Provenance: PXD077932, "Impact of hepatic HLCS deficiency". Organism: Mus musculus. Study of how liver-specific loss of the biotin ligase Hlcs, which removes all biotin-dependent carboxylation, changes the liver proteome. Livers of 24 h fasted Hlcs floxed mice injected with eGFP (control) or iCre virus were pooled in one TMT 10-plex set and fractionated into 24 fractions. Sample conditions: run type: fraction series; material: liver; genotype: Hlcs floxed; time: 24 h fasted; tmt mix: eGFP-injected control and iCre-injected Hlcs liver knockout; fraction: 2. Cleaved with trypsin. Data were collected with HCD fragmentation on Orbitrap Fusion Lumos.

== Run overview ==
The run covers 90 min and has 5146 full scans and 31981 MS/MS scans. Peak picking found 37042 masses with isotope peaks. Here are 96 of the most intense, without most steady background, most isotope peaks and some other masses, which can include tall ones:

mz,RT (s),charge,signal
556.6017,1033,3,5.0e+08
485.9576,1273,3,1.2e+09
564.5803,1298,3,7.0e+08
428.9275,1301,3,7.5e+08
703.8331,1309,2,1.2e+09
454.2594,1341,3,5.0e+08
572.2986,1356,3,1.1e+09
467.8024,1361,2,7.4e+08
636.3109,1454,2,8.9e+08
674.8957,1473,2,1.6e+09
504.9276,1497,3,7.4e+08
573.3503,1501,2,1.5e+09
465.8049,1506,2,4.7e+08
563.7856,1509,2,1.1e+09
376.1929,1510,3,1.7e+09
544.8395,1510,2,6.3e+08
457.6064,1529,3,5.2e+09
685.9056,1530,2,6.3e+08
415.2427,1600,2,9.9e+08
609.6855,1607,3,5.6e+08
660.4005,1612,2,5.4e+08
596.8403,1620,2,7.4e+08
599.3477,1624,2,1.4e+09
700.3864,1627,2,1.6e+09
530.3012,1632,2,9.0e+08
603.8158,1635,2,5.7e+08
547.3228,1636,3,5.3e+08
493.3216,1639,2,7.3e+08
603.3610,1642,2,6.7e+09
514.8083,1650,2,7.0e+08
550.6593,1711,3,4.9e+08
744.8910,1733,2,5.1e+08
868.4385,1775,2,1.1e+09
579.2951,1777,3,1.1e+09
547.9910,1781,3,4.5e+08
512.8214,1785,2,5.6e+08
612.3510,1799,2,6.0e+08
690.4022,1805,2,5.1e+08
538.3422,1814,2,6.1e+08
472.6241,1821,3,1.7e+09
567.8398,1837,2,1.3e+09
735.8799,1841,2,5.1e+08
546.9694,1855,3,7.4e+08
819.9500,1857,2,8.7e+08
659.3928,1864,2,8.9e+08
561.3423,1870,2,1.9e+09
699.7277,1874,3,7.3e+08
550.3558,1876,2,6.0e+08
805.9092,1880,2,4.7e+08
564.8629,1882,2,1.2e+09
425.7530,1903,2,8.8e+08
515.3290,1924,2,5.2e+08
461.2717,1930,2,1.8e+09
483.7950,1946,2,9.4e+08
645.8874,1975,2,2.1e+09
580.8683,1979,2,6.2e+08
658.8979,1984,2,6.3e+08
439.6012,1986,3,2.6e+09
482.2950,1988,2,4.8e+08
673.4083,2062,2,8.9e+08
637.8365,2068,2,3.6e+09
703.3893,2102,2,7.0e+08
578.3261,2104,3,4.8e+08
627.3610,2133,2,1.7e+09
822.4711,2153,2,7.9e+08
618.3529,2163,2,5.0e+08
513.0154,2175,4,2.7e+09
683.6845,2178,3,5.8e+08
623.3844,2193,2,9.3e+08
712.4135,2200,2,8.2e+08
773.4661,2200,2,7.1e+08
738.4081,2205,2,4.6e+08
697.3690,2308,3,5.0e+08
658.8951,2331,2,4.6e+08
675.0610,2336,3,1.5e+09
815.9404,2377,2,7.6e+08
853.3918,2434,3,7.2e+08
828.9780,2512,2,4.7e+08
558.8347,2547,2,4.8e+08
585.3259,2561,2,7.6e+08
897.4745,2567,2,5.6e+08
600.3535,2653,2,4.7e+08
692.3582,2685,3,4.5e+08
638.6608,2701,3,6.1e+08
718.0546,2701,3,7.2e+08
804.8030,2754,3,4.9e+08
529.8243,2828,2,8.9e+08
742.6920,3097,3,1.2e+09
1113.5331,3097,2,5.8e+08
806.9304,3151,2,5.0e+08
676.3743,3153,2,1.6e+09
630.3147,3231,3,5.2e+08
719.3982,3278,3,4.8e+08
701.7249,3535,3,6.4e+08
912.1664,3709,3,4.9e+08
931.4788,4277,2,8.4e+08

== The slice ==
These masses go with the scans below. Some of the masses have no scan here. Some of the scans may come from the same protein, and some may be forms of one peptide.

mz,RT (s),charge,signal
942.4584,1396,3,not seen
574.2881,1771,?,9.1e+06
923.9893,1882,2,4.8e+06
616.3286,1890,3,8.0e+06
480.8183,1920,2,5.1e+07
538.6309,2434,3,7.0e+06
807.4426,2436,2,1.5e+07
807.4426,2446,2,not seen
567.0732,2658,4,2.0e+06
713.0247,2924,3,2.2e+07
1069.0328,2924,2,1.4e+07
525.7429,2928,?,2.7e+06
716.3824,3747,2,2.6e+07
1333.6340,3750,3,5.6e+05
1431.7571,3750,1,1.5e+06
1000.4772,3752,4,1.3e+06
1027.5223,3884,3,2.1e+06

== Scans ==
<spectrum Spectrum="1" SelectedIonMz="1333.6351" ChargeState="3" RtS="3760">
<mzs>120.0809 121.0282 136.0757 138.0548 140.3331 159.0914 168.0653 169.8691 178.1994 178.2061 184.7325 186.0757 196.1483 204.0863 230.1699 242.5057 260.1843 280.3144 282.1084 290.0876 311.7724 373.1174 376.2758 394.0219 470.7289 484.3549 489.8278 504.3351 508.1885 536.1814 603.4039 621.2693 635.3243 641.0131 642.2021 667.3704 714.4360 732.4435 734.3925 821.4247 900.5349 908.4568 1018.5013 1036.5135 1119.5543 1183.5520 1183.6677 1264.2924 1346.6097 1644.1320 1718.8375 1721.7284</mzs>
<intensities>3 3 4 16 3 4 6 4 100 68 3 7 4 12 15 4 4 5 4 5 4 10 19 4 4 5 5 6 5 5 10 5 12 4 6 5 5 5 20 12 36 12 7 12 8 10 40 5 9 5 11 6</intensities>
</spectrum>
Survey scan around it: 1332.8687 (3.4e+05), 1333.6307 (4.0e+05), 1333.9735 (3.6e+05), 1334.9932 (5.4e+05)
Proposed sequence: [+229.1629]-EEFVSSQM[+15.9949]YSTNYDQILPDC[+57.0215]YPWPAEVQK[+229.1629], 99%
Matched peaks:
376.2758 y1
504.3351 y2
603.4039 y3
732.4435 y4
900.5349 y6
1183.6677 y8
1718.8375 y12
635.3243 b3
734.3925 b4
821.4247 b5
908.4568 b6
1036.5135 b7
1183.5520 b8
1346.6097 b9
714.4360 y4-H2O
1018.5013 b7-H2O
1119.5543 b8-CH4SO
373.1174 internal PDC[+57.0215]
536.1814 internal PDC[+57.0215]Y
120.0809 imm. F
136.0757 imm. Y
159.0914 imm. W
230.1699 whole tag

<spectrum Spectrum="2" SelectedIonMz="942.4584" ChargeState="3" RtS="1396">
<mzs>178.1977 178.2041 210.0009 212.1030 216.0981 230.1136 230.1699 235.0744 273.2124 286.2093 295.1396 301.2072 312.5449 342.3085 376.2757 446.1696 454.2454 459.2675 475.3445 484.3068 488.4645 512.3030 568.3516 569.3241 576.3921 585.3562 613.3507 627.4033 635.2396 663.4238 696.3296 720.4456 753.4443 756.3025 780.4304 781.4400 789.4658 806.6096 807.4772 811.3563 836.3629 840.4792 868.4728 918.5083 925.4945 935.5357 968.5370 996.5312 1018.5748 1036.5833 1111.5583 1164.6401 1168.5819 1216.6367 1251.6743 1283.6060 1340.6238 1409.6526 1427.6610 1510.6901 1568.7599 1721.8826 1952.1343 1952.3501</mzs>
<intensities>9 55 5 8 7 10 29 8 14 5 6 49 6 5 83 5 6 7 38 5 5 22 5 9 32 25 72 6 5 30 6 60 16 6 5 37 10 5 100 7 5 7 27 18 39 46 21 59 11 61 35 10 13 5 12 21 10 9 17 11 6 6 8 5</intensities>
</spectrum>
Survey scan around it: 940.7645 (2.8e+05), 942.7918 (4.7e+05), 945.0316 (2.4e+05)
Proposed sequence: [+229.1629]-APNTPASGAN[+0.9840]GDGSM[+15.9949]SQTQSGSTVK[+229.1629], 99%
Matched peaks:
376.2757 y1
475.3445 y2
576.3921 y3
663.4238 y4
720.4456 y5
807.4772 y6
935.5357 y7
1036.5833 y8
1164.6401 y9
1251.6743 y10
301.2072 b1
512.3030 b3
613.3507 b4
781.4400 b6
868.4728 b7
925.4945 b8
996.5312 b9
1111.5583 b10
1168.5819 b11
1283.6060 b12
1340.6238 b13
1427.6610 b14
789.4658 y6-H2O
918.5083 y7-NH3
459.2675 y7-H2O²⁺
1018.5748 y8-H2O
1409.6526 b14-H2O
1510.6901 b15-CH4SO
273.2124 a1
484.3068 a3
585.3562 a4
753.4443 a6
840.4792 a7
968.5370 a9
212.1030 internal PN
216.0981 internal NT
230.1136 internal QT
235.0744 internal SM[+15.9949]
230.1699 whole tag

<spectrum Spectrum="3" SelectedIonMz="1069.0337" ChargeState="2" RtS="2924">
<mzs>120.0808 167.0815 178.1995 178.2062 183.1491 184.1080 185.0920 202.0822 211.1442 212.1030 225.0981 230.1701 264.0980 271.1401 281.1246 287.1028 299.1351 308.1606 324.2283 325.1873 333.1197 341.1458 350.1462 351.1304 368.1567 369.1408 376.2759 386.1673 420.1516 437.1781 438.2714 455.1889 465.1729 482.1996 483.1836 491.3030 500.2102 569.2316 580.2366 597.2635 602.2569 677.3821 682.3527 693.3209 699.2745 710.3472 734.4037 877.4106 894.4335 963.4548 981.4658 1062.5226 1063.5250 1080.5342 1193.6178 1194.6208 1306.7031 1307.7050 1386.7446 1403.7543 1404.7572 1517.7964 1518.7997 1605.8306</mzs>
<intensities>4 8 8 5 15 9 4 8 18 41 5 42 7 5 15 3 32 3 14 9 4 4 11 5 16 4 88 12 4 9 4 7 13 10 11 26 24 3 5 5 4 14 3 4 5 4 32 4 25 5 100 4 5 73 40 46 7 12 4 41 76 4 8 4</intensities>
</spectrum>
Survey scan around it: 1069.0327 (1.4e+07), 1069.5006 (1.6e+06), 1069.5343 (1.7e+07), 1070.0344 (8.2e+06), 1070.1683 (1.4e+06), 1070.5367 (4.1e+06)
Proposed sequence: FSPNSSNPIIVSC[+57.0215]GWDK[+229.1629], 99%
Matched peaks:
376.2759 y1
491.3030 y2
677.3821 y3
734.4037 y4
894.4335 y5
981.4658 y6
1080.5342 y7
1193.6178 y8
1306.7031 y9
1403.7543 y10
1517.7964 y11
877.4106 y5-NH3
963.4548 y6-H2O
1062.5226 y7-H2O
602.2569 b6-H2O
167.0815 internal SP-H2O
183.1491 internal PI-CO
184.1080 internal PN-CO
185.0920 internal SP
202.0822 internal NS
211.1442 internal PI
212.1030 internal PN
281.1246 internal SPN-H2O
299.1351 internal SPN
324.2283 internal PII
325.1873 internal NPI
386.1673 internal SPNS
438.2714 internal NPII
500.2102 internal PNSSN
597.2635 internal PNSSNP
120.0808 imm. F
230.1701 whole tag
1063.5250 y7-H2O+i
1194.6208 y8+i

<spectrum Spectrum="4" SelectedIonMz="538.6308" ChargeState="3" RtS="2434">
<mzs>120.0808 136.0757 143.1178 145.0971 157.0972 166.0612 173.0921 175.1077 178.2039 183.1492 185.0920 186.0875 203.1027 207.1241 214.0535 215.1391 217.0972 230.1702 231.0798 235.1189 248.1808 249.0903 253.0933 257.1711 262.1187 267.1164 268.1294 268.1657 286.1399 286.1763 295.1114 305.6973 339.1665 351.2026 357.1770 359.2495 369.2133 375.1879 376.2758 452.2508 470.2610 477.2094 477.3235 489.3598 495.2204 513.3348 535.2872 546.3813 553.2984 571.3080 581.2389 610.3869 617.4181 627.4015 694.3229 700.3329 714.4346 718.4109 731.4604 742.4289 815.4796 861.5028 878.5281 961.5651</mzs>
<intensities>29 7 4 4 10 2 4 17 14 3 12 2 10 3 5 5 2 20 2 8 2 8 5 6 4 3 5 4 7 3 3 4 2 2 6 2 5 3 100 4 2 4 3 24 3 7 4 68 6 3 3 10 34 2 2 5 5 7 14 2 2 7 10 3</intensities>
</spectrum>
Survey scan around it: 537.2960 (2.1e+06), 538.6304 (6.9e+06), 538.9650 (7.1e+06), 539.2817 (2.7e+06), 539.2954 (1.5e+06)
Proposed sequence: TTTALTM[+15.9949]FNAGIK[+229.1629], 99%
Matched peaks:
376.2758 y1
489.3598 y2
546.3813 y3
617.4181 y4
731.4604 y5
878.5281 y6
203.1027 b2
375.1879 b4
359.2495 y1-NH3
714.4346 y5-NH3
861.5028 y6-NH3
961.5651 y7-CH4SO
185.0920 b2-H2O
286.1399 b3-H2O
357.1770 b4-H2O
470.2610 b5-H2O
571.3080 b6-H2O
175.1077 a2
145.0971 internal TA-CO
173.0921 internal TA
186.0875 internal NA
215.1391 internal LT
231.0798 internal TM[+15.9949]-H2O
249.0903 internal TM[+15.9949]
262.1187 internal FN
267.1164 internal M[+15.9949]F-CO
268.1657 internal TAL-H2O
286.1763 internal TAL
295.1114 internal M[+15.9949]F
120.0808 imm. F
230.1702 whole tag

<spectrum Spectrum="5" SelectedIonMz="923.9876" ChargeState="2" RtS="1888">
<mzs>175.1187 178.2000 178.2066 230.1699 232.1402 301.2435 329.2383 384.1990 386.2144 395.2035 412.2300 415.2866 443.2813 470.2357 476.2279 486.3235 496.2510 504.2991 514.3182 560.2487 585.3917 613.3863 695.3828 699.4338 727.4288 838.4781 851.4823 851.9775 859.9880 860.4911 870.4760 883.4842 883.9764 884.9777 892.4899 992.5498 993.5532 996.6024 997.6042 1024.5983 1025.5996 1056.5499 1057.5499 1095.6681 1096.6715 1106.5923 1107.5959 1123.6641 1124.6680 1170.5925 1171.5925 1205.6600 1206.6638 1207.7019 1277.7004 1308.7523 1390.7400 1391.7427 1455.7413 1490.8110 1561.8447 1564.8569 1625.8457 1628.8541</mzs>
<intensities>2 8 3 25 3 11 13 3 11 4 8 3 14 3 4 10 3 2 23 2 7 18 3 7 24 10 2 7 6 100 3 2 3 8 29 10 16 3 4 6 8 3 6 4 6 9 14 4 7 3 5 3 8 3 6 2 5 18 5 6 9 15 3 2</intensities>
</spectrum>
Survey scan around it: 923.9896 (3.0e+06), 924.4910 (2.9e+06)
Proposed sequence: [+229.1629]-VNAVNPTVVM[+15.9949]TPM[+15.9949]GR, 99%
Matched peaks:
175.1187 y1
232.1402 y2
476.2279 y4
329.2383 b1
443.2813 b2
514.3182 b3
613.3863 b4
727.4288 b5
1024.5983 b8
1123.6641 b9
412.2300 y4-CH4SO
560.2487 y5-NH3
1056.5499 y10-CH4SO
1170.5925 y11-CH4SO
301.2435 a1
415.2866 a2
486.3235 a3
585.3917 a4
699.4338 a5
996.6024 a8
1095.6681 a9
230.1699 whole tag

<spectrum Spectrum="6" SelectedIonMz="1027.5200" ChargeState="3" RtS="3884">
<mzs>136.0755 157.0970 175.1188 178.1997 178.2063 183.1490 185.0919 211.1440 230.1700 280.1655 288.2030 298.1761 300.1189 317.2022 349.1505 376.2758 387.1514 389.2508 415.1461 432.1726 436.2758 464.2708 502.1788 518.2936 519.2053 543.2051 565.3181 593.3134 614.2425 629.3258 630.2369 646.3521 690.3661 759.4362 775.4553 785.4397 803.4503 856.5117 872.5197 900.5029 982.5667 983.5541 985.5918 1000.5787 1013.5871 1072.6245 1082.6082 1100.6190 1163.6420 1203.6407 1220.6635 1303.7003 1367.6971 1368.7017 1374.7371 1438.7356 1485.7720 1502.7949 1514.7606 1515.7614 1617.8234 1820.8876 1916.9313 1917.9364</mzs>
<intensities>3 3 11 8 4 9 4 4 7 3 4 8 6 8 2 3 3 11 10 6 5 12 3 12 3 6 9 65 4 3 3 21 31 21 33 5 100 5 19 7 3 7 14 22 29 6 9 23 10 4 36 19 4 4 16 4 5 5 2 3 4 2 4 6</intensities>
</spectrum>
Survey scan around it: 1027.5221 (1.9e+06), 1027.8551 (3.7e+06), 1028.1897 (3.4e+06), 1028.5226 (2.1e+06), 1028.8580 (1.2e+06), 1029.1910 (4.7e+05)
Proposed sequence: [+229.1629]-SFEPLPISPSDDQAM[+15.9949]GYQLLQETIR, 99%
Matched peaks:
175.1188 y1
288.2030 y2
389.2508 y3
518.2936 y4
646.3521 y5
759.4362 y6
872.5197 y7
1000.5787 y8
1163.6420 y9
1220.6635 y10
1367.6971 y11
1438.7356 y12
317.2022 b1
464.2708 b2
593.3134 b3
690.3661 b4
803.4503 b5
900.5029 b6
1013.5871 b7
1100.6190 b8
1514.7606 b12
629.3258 y5-NH3
982.5667 y8-H2O
983.5541 y8-NH3
1203.6407 y10-NH3
1303.7003 y11-CH4SO
1374.7371 y12-CH4SO
1502.7949 y13-CH4SO
1617.8234 y14-CH4SO
1916.9313 y17-CH4SO
785.4397 b5-H2O
1082.6082 b8-H2O
436.2758 a2
565.3181 a3
775.4553 a5
985.5918 a7
1072.6245 a8
157.0970 internal SP-CO
183.1490 internal PL-CO
185.0919 internal SP
211.1440 internal PL
280.1655 internal PIS-H2O
298.1761 internal PIS
300.1189 internal PSD
349.1505 internal GYQ
387.1514 internal SPSD
415.1461 internal PSDD
543.2051 internal PSDDQ
614.2425 internal PSDDQA
136.0755 imm. Y
230.1700 whole tag
1368.7017 y11+i
1515.7614 b12+i
1917.9364 y17-CH4SO+i

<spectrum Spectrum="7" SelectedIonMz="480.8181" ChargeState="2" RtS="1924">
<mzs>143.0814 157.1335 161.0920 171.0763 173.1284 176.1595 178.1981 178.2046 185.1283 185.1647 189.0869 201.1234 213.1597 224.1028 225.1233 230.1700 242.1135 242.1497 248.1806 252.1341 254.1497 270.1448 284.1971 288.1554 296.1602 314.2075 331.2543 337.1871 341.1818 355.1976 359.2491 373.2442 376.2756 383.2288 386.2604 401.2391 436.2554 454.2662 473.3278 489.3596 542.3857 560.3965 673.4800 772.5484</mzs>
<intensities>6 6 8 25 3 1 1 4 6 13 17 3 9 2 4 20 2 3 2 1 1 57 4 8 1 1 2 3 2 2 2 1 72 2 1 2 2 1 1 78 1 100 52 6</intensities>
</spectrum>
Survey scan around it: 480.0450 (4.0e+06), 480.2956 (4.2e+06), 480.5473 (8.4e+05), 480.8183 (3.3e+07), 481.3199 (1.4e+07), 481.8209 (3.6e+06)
Proposed sequence: STVLALK[+229.1629], 99%
Matched peaks:
376.2756 y1
489.3596 y2
560.3965 y3
673.4800 y4
772.5484 y5
189.0869 b2
288.1554 b3
401.2391 b4
359.2491 y1-NH3
542.3857 y3-H2O
171.0763 b2-H2O
270.1448 b3-H2O
383.2288 b4-H2O
454.2662 b5-H2O
161.0920 a2
373.2442 a4
157.1335 internal LA-CO
173.1284 internal TV-CO
185.1283 internal LA
185.1647 internal VL-CO
201.1234 internal TV
213.1597 internal VL
284.1971 internal VLA
314.2075 internal TVL
230.1700 whole tag

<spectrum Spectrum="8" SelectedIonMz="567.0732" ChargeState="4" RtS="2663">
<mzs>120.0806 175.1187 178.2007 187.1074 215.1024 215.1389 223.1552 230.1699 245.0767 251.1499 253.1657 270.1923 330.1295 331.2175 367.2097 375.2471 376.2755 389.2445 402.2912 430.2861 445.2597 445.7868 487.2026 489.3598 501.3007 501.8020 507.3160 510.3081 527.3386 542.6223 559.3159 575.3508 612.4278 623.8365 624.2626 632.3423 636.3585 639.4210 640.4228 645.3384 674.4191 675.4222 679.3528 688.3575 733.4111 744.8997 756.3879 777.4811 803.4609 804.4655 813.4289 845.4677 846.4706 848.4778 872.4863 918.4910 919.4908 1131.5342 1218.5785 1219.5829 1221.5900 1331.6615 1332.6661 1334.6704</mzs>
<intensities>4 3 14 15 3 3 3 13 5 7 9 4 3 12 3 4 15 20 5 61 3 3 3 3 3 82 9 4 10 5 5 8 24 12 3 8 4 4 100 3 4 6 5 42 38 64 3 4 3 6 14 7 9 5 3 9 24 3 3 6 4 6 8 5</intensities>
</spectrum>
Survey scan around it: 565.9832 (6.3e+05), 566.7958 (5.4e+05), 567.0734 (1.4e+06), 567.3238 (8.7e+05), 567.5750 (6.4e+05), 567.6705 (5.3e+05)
Proposed sequence: [+229.1629]-TVPLHLEEDIRPEMK[+229.1629], 99%
Matched peaks:
376.2755 y1
507.3160 y2
636.3585 y3
733.4111 y4
367.2097 y4²⁺
445.2597 y5²⁺
501.8020 y6²⁺
559.3159 y7²⁺
623.8365 y8²⁺
688.3575 y9²⁺
744.8997 y10²⁺
813.4289 y11²⁺
542.6223 y11³⁺
918.4910 y13²⁺
331.2175 b1
430.2861 b2
527.3386 b3
640.4228 b4
777.4811 b5
389.2445 b5²⁺
445.7868 b6²⁺
510.3081 b7²⁺
632.3423 b9²⁺
872.4863 y5-NH3
679.3528 y9-H2O²⁺
501.3007 b7-H2O²⁺
402.2912 a2
612.4278 a4
223.1552 internal LH-CO
245.0767 internal ED
251.1499 internal LH
270.1923 internal IR
487.2026 internal LEED
230.1699 whole tag

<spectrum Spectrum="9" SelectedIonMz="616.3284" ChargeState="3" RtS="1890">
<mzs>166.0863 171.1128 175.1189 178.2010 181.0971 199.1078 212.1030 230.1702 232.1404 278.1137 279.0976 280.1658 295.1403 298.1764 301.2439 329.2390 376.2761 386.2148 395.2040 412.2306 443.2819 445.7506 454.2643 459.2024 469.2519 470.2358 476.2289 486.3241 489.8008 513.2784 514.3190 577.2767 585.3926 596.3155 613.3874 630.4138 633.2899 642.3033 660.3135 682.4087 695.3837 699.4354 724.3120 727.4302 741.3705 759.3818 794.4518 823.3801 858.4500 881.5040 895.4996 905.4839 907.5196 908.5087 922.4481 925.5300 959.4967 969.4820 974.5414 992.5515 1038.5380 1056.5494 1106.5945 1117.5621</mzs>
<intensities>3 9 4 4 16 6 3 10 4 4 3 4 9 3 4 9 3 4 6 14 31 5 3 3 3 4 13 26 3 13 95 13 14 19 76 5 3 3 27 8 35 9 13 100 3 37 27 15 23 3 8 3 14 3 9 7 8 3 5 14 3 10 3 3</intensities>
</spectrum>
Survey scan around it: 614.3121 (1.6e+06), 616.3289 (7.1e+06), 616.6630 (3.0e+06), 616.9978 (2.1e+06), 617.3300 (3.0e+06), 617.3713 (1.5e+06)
Same neutral mass as scan 5, at another charge and at about the same time. The peaks in common include scan 5's b1, b2, b3, b4, b5, y1, y2 and y4.
Proposed sequence: [+229.1629]-VNAVNPTVVM[+15.9949]TPM[+15.9949]GR, 99%
Matched peaks:
175.1189 y1
232.1404 y2
476.2289 y4
577.2767 y5
724.3120 y6
823.3801 y7
922.4481 y8
329.2390 b1
443.2819 b2
514.3190 b3
613.3874 b4
727.4302 b5
925.5300 b7
412.2306 y4-CH4SO
459.2024 y4-NH3
513.2784 y5-CH4SO
660.3135 y6-CH4SO
759.3818 y7-CH4SO
858.4500 y8-CH4SO
959.4967 y9-CH4SO
1056.5494 y10-CH4SO
907.5196 b7-H2O
908.5087 b7-NH3
301.2439 a1
486.3241 a3
585.3926 a4
699.4354 a5
171.1128 internal AV
181.0971 internal PT-H2O
199.1078 internal PT
212.1030 internal NP
280.1658 internal PTV-H2O
298.1764 internal PTV
230.1702 whole tag

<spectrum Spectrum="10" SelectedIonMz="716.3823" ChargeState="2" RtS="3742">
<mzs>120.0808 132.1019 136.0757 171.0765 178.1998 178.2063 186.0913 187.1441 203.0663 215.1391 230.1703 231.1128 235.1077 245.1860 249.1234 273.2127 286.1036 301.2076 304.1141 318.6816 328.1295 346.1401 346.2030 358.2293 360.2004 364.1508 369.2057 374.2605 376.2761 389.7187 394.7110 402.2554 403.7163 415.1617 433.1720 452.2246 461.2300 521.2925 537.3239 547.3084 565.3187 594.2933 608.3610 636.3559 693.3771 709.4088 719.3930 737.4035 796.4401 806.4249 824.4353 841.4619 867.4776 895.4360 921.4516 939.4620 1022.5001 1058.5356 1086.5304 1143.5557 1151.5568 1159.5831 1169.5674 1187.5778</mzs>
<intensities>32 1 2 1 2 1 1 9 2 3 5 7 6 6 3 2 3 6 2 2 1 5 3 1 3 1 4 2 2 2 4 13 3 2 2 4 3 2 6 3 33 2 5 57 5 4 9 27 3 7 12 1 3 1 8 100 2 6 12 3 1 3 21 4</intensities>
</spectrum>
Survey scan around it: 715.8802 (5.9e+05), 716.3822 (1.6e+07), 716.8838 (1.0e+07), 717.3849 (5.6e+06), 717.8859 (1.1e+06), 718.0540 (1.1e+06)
Proposed sequence: [+229.1629]-ATYATSDFTLL, 99%
Matched peaks:
132.1019 y1
245.1860 y2
301.2076 b1
402.2554 b2
565.3187 b3
636.3559 b4
737.4035 b5
824.4353 b6
939.4620 b7
1086.5304 b8
1187.5778 b9
547.3084 b3-H2O
719.3930 b5-H2O
806.4249 b6-H2O
921.4516 b7-H2O
1169.5674 b9-H2O
273.2127 a1
374.2605 a2
537.3239 a3
608.3610 a4
709.4088 a5
796.4401 a6
1058.5356 a8
1159.5831 a9
187.1441 internal TL-CO
203.0663 internal SD
215.1391 internal TL
231.1128 internal FT-H2O
235.1077 internal YA
249.1234 internal FT
286.1036 internal TSD-H2O
304.1141 internal TSD
346.1401 internal DFT-H2O
364.1508 internal DFT
120.0808 imm. F
136.0757 imm. Y
230.1703 whole tag

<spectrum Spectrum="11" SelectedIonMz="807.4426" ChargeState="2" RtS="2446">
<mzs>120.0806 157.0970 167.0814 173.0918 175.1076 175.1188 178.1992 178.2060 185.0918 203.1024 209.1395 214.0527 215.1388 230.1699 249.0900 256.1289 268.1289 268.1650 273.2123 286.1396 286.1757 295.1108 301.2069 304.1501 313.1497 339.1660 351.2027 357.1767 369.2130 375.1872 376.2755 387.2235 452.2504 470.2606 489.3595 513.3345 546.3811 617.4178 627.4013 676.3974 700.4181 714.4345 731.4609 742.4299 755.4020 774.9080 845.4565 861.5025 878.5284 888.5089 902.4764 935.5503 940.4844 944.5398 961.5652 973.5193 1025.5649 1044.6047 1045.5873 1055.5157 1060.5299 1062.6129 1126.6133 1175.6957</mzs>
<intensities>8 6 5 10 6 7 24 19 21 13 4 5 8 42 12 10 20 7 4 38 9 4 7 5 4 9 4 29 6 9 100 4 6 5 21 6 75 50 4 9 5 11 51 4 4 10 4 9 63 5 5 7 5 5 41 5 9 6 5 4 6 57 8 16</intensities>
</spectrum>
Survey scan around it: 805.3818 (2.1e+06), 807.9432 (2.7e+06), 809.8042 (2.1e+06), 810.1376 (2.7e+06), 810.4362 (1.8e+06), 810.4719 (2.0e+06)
Same neutral mass as scan 4, in a different charge state and at about the same time. Recurring here: that scan's b2, b4, y1, y2, y3, y4, y5 and y6.
Proposed sequence: TTTALTM[+15.9949]FNAGIK[+229.1629], 99%
Matched peaks:
376.2755 y1
489.3595 y2
546.3811 y3
617.4178 y4
731.4609 y5
878.5284 y6
1025.5649 y7
1126.6133 y8
203.1024 b2
304.1501 b3
375.1872 b4
714.4345 y5-NH3
861.5025 y6-NH3
961.5652 y7-CH4SO
1062.6129 y8-CH4SO
1175.6957 y9-CH4SO
185.0918 b2-H2O
286.1396 b3-H2O
357.1767 b4-H2O
470.2606 b5-H2O
175.1076 a2
173.0918 internal TA
215.1388 internal LT
249.0900 internal TM[+15.9949]
268.1650 internal TAL-H2O
286.1757 internal TAL
295.1108 internal M[+15.9949]F
387.2235 internal TTAL
120.0806 imm. F
230.1699 whole tag

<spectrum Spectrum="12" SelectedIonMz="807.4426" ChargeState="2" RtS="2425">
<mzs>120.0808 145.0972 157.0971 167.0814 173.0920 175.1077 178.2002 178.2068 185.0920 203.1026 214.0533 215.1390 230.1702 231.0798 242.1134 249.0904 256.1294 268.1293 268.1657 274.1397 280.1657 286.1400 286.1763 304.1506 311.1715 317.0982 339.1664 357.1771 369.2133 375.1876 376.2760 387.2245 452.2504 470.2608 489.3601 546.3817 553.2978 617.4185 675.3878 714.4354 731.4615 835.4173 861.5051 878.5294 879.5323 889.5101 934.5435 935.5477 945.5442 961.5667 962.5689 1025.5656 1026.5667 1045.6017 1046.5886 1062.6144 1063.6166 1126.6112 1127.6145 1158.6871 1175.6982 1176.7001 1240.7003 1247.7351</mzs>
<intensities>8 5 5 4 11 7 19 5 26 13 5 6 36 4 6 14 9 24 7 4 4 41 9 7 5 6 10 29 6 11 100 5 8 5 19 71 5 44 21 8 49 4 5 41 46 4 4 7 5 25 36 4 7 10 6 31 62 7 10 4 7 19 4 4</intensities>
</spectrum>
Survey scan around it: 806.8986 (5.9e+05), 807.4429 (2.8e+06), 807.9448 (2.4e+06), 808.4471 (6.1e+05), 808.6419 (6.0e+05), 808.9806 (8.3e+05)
Same precursor as scan 11 and at about the same time. The peaks in common include scan 11's y1, y2, y3, y4, y5, y6, y7 and y8.
Proposed sequence: TTTALTM[+15.9949]FNAGIK[+229.1629], 99%
Matched peaks:
376.2760 y1
489.3601 y2
546.3817 y3
617.4185 y4
731.4615 y5
878.5294 y6
1025.5656 y7
1126.6112 y8
203.1026 b2
304.1506 b3
375.1876 b4
714.4354 y5-NH3
861.5051 y6-NH3
961.5667 y7-CH4SO
1062.6144 y8-CH4SO
1175.6982 y9-CH4SO
185.0920 b2-H2O
286.1400 b3-H2O
357.1771 b4-H2O
470.2608 b5-H2O
175.1077 a2
145.0972 internal TA-CO
173.0920 internal TA
215.1390 internal LT
231.0798 internal TM[+15.9949]-H2O
249.0904 internal TM[+15.9949]
256.1294 internal TTA-H2O
268.1657 internal TAL-H2O
274.1397 internal TTA
286.1763 internal TAL
387.2245 internal TTAL
120.0808 imm. F
230.1702 whole tag
879.5323 y6+i
1127.6145 y8+i

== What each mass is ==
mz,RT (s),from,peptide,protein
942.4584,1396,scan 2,[+229.1629]-APNTPASGAN[+0.9840]GDGSM[+15.9949]SQTQSGSTVK[+229.1629],"Protease 1 (P15636) of Achromobacter lyticus, a contaminant"
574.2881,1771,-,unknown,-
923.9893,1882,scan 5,[+229.1629]-VNAVNPTVVM[+15.9949]TPM[+15.9949]GR,Dcxr
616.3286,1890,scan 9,[+229.1629]-VNAVNPTVVM[+15.9949]TPM[+15.9949]GR,Dcxr
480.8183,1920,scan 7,STVLALK[+229.1629],Dcxr
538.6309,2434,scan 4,TTTALTM[+15.9949]FNAGIK[+229.1629],Pm20d1
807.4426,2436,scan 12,TTTALTM[+15.9949]FNAGIK[+229.1629],Pm20d1
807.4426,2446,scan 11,TTTALTM[+15.9949]FNAGIK[+229.1629],Pm20d1
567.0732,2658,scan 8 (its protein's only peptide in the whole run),[+229.1629]-TVPLHLEEDIRPEMK[+229.1629],Scd1 (rests on one peptide)
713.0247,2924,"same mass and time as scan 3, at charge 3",FSPNSSNPIIVSC[+57.0215]GWDK[+229.1629],Rack1
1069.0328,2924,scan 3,FSPNSSNPIIVSC[+57.0215]GWDK[+229.1629],Rack1
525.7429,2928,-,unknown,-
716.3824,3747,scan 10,[+229.1629]-ATYATSDFTLL,"Protease 1 (P15636) of Achromobacter lyticus, a contaminant"
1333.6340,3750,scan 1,[+229.1629]-EEFVSSQM[+15.9949]YSTNYDQILPDC[+57.0215]YPWPAEVQK[+229.1629],Me1
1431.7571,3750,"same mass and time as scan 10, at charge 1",[+229.1629]-ATYATSDFTLL,"Protease 1 (P15636) of Achromobacter lyticus, a contaminant"
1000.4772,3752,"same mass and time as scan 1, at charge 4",[+229.1629]-EEFVSSQM[+15.9949]YSTNYDQILPDC[+57.0215]YPWPAEVQK[+229.1629],Me1
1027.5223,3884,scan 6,[+229.1629]-SFEPLPISPSDDQAM[+15.9949]GYQLLQETIR,Pm20d1

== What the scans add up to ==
- Scans 2 and 10: 2 peptides of Protease 1 (P15636, Achromobacter lyticus), a common contaminant. These scans cover residues 287-322 of its 653 residues.
- Scans 4, 6, 11 and 12: 2 peptides of N-fatty-acyl-amino acid synthase/hydrolase PM20D1 (Pm20d1, Q8C165). These scans cover residues 337-349 and 394-418 of its 503 residues.
- Scans 5, 7 and 9: 2 peptides of L-xylulose reductase (Dcxr, Q91X52). These scans cover residues 22-28 and 174-188 of its 244 residues.